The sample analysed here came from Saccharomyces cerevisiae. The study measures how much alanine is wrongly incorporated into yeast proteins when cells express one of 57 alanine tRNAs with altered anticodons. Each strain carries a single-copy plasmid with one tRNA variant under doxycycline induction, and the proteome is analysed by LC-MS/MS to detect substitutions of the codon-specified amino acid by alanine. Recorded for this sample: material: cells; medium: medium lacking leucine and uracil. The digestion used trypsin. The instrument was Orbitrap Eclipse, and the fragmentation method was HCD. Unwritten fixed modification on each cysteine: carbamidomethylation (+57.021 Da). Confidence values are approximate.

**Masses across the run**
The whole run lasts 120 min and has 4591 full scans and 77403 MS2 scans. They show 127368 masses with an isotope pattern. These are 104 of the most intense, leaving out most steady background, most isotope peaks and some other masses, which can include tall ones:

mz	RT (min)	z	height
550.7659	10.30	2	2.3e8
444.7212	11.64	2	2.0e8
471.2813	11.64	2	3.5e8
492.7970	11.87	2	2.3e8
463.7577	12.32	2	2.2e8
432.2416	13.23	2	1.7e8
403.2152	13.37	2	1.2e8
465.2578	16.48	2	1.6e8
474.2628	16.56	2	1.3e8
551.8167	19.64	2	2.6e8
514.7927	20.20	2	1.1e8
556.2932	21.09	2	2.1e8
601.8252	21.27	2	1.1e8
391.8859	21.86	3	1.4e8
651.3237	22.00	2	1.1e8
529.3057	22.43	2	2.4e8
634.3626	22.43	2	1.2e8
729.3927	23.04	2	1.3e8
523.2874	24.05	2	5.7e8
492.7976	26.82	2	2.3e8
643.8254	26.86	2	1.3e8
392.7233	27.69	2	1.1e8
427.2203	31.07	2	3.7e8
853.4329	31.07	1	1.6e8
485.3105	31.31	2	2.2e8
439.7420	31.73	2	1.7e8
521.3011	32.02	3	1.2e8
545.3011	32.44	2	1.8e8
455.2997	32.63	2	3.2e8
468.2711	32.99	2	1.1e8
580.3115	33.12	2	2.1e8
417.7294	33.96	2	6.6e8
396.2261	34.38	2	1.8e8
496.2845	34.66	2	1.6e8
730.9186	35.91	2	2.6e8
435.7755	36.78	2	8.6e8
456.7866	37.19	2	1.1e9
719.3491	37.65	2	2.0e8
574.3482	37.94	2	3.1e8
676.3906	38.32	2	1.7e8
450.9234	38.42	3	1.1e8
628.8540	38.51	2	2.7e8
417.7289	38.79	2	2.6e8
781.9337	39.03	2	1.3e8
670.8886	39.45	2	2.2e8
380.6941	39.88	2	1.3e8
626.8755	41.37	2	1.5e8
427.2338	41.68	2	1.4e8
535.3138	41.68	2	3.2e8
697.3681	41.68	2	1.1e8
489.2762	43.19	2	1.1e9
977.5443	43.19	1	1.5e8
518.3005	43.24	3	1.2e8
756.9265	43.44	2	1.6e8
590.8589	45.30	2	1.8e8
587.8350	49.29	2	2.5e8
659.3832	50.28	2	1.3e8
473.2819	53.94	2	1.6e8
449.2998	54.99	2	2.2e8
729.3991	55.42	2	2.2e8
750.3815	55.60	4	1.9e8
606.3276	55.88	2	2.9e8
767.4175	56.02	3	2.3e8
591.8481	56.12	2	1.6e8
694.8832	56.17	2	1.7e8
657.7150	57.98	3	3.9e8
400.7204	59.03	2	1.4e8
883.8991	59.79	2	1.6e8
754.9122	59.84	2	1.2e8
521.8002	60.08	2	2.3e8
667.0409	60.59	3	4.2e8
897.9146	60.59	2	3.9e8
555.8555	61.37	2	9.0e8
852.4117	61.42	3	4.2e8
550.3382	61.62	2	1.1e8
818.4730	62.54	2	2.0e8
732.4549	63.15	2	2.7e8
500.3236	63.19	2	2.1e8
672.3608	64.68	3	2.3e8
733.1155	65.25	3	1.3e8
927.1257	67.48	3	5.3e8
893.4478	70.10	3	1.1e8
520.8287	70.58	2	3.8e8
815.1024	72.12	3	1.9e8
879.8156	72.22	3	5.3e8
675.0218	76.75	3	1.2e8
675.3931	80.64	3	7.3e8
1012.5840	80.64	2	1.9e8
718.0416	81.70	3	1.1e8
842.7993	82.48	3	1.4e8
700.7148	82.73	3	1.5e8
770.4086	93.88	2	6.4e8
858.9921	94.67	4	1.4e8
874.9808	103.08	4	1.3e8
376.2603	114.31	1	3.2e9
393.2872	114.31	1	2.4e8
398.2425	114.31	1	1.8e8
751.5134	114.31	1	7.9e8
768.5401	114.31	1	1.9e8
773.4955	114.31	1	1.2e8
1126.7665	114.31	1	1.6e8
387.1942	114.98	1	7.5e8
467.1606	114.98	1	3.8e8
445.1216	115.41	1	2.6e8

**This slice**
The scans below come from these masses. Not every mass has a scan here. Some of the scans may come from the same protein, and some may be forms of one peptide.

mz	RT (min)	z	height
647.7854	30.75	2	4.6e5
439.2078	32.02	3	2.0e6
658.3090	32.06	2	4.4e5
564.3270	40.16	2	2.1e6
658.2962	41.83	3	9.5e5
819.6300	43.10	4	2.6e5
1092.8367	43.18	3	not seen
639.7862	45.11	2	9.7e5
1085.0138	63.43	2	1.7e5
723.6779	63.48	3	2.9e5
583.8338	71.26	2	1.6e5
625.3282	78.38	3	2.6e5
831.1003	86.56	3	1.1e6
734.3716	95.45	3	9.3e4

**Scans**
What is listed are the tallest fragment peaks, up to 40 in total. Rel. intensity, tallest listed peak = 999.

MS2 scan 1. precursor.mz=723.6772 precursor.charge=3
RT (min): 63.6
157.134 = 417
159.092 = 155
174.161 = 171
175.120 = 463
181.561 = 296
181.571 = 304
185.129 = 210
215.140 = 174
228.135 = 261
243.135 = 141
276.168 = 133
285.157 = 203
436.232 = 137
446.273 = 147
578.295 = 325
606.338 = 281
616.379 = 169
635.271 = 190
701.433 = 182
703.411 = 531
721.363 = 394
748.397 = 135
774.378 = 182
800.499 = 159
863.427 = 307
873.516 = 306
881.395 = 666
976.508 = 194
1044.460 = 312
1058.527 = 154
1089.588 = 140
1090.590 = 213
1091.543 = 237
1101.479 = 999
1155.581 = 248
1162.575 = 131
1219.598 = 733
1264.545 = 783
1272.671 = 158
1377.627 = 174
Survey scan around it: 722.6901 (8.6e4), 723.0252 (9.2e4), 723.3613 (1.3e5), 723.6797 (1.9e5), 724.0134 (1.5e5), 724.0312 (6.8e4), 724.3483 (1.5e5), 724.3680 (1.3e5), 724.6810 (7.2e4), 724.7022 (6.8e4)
Fragment annotation:
| m/z | ion |
|---|---|
| 1101.48 | y8 |
| 1264.55 | y9 |
| 881.40 | y6 |
| 175.12 | y1 |
| 157.13 | a2 |
| 721.36 | y5 |
| 1044.46 | y7 |
| 606.34 | y4 |
| 185.13 | b2 |
| 285.16 | internal K(+42.01)N |
| 774.38 | b9-18 |
| 1377.63 | y10 |
| 436.23 | y3 |
Putative peptide: AIAGSGSTFIYGYCDK(+42.01)NFR
Certainty: firm, 99%
Other candidates: -
From: Proteasome subunit beta type-1 (PRE3, P38624)

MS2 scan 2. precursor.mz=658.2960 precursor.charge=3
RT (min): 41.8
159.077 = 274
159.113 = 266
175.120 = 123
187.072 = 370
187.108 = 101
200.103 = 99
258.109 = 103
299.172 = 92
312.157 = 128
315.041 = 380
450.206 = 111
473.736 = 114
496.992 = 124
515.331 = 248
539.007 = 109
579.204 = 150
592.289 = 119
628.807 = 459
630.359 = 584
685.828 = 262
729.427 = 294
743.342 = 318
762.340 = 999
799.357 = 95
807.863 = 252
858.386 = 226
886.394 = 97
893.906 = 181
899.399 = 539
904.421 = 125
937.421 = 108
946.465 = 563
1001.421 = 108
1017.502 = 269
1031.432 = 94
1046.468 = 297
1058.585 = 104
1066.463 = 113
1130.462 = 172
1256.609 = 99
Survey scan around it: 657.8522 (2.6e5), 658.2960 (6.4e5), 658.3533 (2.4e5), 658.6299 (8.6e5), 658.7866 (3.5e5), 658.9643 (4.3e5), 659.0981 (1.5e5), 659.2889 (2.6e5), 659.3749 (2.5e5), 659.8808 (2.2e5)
Fragment annotation:
| m/z | ion |
|---|---|
| 762.34 | y5 |
| 899.40 | y6 |
| 628.81 | y9^2+ |
| 187.07 | b2 |
| 743.34 | y11^2+ |
| 1046.47 | y7 |
| 159.08 | a2 |
| 685.83 | y10^2+ |
| 807.86 | y12^2+ |
| 858.39 | y13^2+ |
| 893.91 | y14^2+ |
| 175.12 | y1 |
| 450.21 | y6^2+ |
| 258.11 | b3 |
| 1256.61 | y9 |
| 799.36 | y12-17^2+ |
Putative peptide: GEATEDNPLFHPCK(+42.01)CR
Certainty: firm, 99%
Other candidates: -
From: ERAD-associated E3 ubiquitin-protein ligase DOA10 (SSM4, P40318)

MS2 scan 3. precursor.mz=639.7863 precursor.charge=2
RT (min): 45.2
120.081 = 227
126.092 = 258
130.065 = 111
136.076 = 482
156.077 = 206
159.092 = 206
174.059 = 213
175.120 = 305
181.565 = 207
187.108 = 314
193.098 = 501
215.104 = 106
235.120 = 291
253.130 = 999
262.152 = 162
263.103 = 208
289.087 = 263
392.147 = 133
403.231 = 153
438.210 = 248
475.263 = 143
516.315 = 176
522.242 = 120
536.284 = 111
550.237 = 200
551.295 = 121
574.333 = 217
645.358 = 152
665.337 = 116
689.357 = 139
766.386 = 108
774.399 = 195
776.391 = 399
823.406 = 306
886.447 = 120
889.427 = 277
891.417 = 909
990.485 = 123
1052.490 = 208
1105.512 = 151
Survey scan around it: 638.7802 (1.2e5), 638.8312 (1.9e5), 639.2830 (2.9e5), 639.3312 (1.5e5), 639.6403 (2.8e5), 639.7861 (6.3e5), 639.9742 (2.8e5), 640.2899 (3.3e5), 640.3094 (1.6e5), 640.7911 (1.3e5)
Fragment annotation:
| m/z | ion |
|---|---|
| 891.42 | y8 |
| 776.39 | y7 |
| 175.12 | y1 |
| 289.09 | b2 |
| 574.33 | y5 |
| 174.06 | b1 |
| 262.15 | y2 |
| 1105.51 | y10 |
| 475.26 | y4 |
| 689.36 | y6 |
| 990.49 | y9 |
Putative peptide: (+42.01)-MDVDSDVNVSR
Certainty: firm, 99%
Other candidates: -
From: ERAD-associated E3 ubiquitin-protein ligase DOA10 (SSM4, P40318)

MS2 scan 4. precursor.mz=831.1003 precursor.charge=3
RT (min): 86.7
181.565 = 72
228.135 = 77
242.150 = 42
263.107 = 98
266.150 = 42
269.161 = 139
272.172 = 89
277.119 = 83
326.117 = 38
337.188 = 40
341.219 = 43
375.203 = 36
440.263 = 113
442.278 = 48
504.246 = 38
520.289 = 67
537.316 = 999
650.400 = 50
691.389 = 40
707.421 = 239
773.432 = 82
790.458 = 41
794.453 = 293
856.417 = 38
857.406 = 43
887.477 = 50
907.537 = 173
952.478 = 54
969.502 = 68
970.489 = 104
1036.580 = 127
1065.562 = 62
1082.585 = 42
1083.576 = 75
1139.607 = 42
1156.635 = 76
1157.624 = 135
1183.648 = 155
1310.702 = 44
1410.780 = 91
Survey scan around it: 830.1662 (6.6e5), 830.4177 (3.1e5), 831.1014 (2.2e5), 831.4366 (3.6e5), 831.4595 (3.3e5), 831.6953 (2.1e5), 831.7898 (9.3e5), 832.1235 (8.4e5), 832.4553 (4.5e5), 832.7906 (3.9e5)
Fragment annotation: -
Putative peptide: no reliable match

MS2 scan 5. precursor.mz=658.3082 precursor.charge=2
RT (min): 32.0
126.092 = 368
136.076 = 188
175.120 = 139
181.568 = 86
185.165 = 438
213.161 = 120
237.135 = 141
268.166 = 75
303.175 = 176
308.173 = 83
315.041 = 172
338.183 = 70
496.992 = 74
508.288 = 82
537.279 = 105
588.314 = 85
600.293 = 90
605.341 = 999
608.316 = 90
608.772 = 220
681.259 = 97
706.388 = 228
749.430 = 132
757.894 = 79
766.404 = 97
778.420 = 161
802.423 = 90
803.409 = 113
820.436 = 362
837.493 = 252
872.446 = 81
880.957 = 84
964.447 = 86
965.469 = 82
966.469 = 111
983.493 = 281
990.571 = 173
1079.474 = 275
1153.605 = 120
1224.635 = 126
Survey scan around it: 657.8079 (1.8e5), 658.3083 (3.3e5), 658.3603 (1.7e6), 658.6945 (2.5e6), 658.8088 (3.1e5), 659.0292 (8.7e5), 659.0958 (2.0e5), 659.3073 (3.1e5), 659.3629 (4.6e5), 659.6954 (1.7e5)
Fragment annotation:
| m/z | ion |
|---|---|
| 126.09 | imm. K(ac)-17 |
| 1079.47 | y7 |
| 608.77 | y8^2+ |
| 237.14 | b2 |
| 175.12 | y1 |
| 803.41 | b6-18 |
| 681.26 | y4 |
| 964.45 | y6 |
Putative peptide: VHDK(+42.01)IWCCR
Certainty: firm, 99%
Other candidates: -
From: Proteasome subunit beta type-1 (PRE3, P38624)

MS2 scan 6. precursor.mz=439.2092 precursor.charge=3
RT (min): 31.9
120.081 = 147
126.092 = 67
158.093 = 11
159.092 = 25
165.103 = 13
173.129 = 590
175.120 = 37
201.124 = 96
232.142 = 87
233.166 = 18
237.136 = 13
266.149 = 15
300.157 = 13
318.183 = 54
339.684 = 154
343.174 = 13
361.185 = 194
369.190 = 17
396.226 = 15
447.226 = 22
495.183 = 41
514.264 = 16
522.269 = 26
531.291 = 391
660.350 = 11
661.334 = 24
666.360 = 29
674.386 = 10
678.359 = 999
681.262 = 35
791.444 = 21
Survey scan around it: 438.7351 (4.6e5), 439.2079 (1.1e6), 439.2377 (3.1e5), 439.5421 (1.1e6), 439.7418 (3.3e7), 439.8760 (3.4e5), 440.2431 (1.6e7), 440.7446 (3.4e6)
Same neutral mass as scan 5, at another charge and at about the same time. The peaks in common include scan 5's b2, y1 and y4.
Fragment annotation:
| m/z | ion |
|---|---|
| 126.09 | imm. K(ac)-17 |
| 318.18 | b5^2+ |
| 495.18 | y3 |
| 175.12 | y1 |
| 681.26 | y4 |
| 522.27 | b4 |
| 159.09 | imm. W |
| 237.14 | b2 |
| 158.09 | y1-17 |
Putative peptide: VHDK(+42.01)IWCCR
Certainty: good, 90%
Other candidates: -
From: Proteasome subunit beta type-1 (PRE3, P38624)

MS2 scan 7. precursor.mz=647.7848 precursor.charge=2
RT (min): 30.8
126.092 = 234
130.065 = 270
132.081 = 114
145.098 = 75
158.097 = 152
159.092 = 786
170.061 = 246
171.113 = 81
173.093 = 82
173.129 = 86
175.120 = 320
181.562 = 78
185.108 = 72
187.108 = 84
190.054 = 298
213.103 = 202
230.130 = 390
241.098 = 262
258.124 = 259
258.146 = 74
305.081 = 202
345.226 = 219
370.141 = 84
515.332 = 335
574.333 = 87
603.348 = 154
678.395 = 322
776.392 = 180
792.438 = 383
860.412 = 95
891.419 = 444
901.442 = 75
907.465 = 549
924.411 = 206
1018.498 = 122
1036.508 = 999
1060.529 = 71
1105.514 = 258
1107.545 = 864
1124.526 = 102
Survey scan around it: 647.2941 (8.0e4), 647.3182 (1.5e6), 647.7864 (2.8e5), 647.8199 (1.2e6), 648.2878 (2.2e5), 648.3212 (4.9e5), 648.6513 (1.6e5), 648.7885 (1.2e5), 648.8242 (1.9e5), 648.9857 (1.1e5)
Relative to scan 3, this peptide measures about 16.00 Da heavier. The peaks in common include that scan's y1, y5, y7, y8 and y10. Moved by the same mass: that scan's b1 to 190.05, b2 to 305.08.
Fragment annotation:
| m/z | ion |
|---|---|
| 891.42 | y8 |
| 175.12 | y1 |
| 190.05 | b1 |
| 1105.51 | y10 |
| 305.08 | b2 |
| 776.39 | y7 |
| 574.33 | y5 |
Putative peptide: (+42.01)-M(+15.99)DVDSDVNVSR
Certainty: firm, 99%
Other candidates: -
From: ERAD-associated E3 ubiquitin-protein ligase DOA10 (SSM4, P40318)

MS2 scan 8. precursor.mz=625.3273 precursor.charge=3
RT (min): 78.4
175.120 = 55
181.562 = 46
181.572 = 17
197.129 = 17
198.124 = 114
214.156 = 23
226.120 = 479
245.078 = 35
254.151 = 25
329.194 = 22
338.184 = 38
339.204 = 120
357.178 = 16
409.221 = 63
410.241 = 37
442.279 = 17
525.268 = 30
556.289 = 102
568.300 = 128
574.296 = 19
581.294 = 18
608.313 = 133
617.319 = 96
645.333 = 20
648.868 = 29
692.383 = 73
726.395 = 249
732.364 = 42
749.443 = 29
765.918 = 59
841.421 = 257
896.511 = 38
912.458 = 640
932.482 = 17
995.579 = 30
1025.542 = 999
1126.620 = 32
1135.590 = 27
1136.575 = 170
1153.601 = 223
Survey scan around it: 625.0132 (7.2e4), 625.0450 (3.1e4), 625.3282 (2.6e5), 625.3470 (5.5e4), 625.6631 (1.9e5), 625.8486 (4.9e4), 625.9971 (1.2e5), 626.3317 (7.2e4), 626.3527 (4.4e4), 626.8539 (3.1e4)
Fragment annotation:
| m/z | ion |
|---|---|
| 841.42 | b14-18^2+ |
| 692.38 | y11^2+ |
| 765.92 | y12^2+ |
| 175.12 | y1 |
| 896.51 | y7 |
| 245.08 | b2 |
| 1126.62 | y9 |
| 995.58 | y8 |
| 648.87 | y10^2+ |
| 749.44 | y6 |
| 329.19 | y3 |
| 442.28 | y4 |
Putative peptide: EDVFSK(+42.01)MVFHK(+42.01)IGPR
Certainty: tentative, 40%
Other candidates: something else, tentative, 60%
From: ERAD-associated E3 ubiquitin-protein ligase DOA10 (SSM4, P40318), if the peptide is right

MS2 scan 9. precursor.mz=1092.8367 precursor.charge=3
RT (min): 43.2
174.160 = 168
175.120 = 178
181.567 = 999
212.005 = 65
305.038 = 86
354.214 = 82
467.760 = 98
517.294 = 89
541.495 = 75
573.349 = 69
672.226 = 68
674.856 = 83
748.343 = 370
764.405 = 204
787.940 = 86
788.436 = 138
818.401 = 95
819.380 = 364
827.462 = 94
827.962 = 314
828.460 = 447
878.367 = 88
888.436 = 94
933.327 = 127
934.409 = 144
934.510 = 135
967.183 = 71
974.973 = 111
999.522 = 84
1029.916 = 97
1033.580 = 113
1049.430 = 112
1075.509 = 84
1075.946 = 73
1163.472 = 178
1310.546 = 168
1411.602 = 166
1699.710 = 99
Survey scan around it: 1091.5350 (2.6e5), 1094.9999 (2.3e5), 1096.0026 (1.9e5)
Fragment annotation:
| m/z | ion |
|---|---|
| 748.34 | y7 |
| 819.38 | y8 |
| 764.41 | b6 |
| 1163.47 | y11 |
| 175.12 | y1 |
| 1310.55 | y12 |
| 1411.60 | y13 |
| 934.41 | y9 |
| 934.51 | b7 |
| 1033.58 | b8 |
| 1049.43 | y10 |
| 974.97 | b17-17^2+ |
| 467.76 | b7^2+ |
| 888.44 | b15-18^2+ |
| 517.29 | b8^2+ |
Putative peptide: LRDELHK(+42.01)VANEETDTATFNDDAPSGATCR as its M+1 isotope
Certainty: tentative, 55%
Other candidates: LRDELHK(+42.01)VAN(+0.98)EETDTATFNDDAPSGATCR, speculative, 35%
From: ERAD-associated E3 ubiquitin-protein ligase DOA10 (SSM4, P40318)

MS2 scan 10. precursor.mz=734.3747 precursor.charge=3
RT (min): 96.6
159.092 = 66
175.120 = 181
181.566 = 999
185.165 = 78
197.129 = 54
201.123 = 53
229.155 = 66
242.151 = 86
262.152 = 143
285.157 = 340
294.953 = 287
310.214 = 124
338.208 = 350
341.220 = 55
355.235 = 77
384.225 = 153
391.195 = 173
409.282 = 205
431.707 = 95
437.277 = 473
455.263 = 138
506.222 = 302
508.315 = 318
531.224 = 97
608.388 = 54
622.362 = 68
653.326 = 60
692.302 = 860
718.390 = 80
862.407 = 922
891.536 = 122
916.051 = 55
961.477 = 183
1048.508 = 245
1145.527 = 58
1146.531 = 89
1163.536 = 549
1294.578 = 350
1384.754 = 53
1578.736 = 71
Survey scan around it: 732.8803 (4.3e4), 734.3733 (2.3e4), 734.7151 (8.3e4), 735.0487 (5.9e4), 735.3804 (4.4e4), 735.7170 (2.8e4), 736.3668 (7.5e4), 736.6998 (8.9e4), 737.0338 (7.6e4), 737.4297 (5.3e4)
Fragment annotation: -
Putative peptide: unknown

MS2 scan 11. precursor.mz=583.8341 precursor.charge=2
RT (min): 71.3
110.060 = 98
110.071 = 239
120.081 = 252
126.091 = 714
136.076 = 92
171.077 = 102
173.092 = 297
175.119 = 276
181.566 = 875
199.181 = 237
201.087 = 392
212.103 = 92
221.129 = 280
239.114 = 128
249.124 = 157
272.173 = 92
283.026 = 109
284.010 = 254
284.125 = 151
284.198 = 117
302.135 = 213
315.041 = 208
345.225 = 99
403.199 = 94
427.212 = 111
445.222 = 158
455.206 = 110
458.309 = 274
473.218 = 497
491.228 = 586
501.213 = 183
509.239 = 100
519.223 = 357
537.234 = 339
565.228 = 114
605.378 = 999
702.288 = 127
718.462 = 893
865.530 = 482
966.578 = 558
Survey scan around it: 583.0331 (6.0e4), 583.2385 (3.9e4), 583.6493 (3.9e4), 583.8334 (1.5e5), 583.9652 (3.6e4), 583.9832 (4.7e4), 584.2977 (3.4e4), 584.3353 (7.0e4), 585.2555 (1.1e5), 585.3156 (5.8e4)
Fragment annotation:
| m/z | ion |
|---|---|
| 605.38 | y4 |
| 718.46 | y5 |
| 126.09 | imm. K(ac)-17 |
| 966.58 | y7 |
| 865.53 | y6 |
| 201.09 | b2 |
| 173.09 | a2 |
| 221.13 | internal TF-28 |
| 175.12 | y1 |
| 458.31 | y3 |
| 120.08 | imm. F |
| 302.14 | b3 |
| 249.12 | internal TF |
| 284.13 | b3-18 |
| 284.20 | internal K(+42.01)I |
Putative peptide: AETFLFK(+42.01)IR
Certainty: firm, 99%
Other candidates: -
From: DNA primase large subunit (PRI2, P20457)

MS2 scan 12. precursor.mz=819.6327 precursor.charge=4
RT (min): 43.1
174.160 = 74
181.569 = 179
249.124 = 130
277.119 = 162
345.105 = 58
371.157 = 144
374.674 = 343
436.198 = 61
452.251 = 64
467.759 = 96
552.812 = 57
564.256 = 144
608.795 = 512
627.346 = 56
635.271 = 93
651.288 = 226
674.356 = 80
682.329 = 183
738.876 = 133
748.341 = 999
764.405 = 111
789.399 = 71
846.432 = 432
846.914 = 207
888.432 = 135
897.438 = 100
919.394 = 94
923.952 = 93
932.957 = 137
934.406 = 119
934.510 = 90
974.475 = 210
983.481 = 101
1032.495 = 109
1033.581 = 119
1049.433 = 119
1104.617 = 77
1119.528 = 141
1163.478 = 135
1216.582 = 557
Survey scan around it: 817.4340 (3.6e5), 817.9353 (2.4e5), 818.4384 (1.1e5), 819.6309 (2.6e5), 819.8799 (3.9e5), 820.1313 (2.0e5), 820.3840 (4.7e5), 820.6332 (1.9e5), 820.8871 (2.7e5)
Fragment annotation:
| m/z | ion |
|---|---|
| 748.34 | y7 |
| 374.67 | y7^2+ |
| 651.29 | y6 |
| 974.48 | b17-18^2+ |
| 846.91 | b14^2+ |
| 564.26 | y5 |
| 371.16 | internal DAPS |
| 932.96 | b16^2+ |
| 1163.48 | y11 |
| 888.43 | b15-18^2+ |
| 738.88 | b12^2+ |
| 249.12 | b4-17^2+ |
| 1033.58 | b8 |
| 1049.43 | y10 |
| 934.41 | y9 |
| 764.41 | b6 |
| 983.48 | b17^2+ |
| 897.44 | b15^2+ |
| 467.76 | b7^2+ |
| 923.95 | b16-18^2+ |
| 934.51 | b7 |
| 674.36 | b11^2+ |
| 1104.62 | b9 |
| 789.40 | b13^2+ |
| 436.20 | y3 |
| 345.11 | internal NDD |
| 552.81 | b9^2+ |
| 627.35 | b5 |
Putative peptide: LRDELHK(+42.01)VANEETDTATFNDDAPSGATCR
Certainty: firm, 99%
Other candidates: -
From: ERAD-associated E3 ubiquitin-protein ligase DOA10 (SSM4, P40318)

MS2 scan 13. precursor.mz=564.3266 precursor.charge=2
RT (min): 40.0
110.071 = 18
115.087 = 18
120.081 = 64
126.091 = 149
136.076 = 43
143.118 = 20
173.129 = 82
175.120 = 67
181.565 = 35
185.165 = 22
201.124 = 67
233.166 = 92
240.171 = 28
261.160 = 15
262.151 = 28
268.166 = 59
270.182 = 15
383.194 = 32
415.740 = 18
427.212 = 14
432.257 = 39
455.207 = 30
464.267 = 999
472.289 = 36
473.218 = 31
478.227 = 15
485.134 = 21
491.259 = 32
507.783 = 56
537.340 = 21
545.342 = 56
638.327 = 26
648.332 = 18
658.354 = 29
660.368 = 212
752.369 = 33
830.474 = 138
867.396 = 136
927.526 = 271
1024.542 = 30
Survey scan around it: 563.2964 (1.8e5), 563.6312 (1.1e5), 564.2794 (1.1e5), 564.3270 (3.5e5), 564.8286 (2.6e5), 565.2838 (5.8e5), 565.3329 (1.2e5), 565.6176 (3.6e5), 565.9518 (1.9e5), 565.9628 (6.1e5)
Fragment annotation:
| m/z | ion |
|---|---|
| 464.27 | y7^2+ |
| 927.53 | y7 |
| 660.37 | y5 |
| 126.09 | imm. K(ac)-17 |
| 830.47 | y6 |
| 173.13 | a2 |
| 175.12 | y1 |
| 201.12 | b2 |
| 268.17 | internal PK(+42.01) |
| 545.34 | y4 |
| 507.78 | y8^2+ |
| 432.26 | y3 |
| 383.19 | internal PK(+42.01)D |
| 262.15 | y2 |
| 240.17 | internal PK(+42.01)-28 |
| 143.12 | imm. K(ac) |
| 415.74 | y6^2+ |
| 270.18 | a3 |
Putative peptide: LSPK(+42.01)DLK(+42.01)SR
Certainty: good, 90%
Other candidates: -
From: ERAD-associated E3 ubiquitin-protein ligase DOA10 (SSM4, P40318)

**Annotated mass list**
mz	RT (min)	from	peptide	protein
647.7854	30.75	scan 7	(+42.01)-M(+15.99)DVDSDVNVSR	SSM4
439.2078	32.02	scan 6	VHDK(+42.01)IWCCR	PRE3
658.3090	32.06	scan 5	VHDK(+42.01)IWCCR	PRE3
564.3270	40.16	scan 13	LSPK(+42.01)DLK(+42.01)SR	SSM4
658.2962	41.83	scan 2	GEATEDNPLFHPCK(+42.01)CR	SSM4
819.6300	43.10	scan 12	LRDELHK(+42.01)VANEETDTATFNDDAPSGATCR	SSM4
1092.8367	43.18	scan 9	LRDELHK(+42.01)VANEETDTATFNDDAPSGATCR as its M+1 isotope (uncertain)	SSM4
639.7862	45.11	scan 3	(+42.01)-MDVDSDVNVSR	SSM4
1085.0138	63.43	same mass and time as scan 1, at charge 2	AIAGSGSTFIYGYCDK(+42.01)NFR	PRE3
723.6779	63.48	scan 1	AIAGSGSTFIYGYCDK(+42.01)NFR	PRE3
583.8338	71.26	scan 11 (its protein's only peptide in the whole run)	AETFLFK(+42.01)IR	PRI2 (rests on one peptide)
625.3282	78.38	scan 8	EDVFSK(+42.01)MVFHK(+42.01)IGPR (only a guess)	SSM4, if the peptide is right
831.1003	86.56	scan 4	unknown	-
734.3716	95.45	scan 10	unknown	-

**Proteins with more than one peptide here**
- Scans 1, 5 and 6: 2 peptides of Proteasome subunit beta type-1 (PRE3, P38624). These scans cover residues 56-64 and 144-162 of its 215 residues.
- Scans 2, 3, 7, 9, 12 and 13: 4 peptides of ERAD-associated E3 ubiquitin-protein ligase DOA10 (SSM4, P40318). These scans cover residues 1-40, 44-59 and 241-249 of its 1319 residues. Scan 8 may belong here too.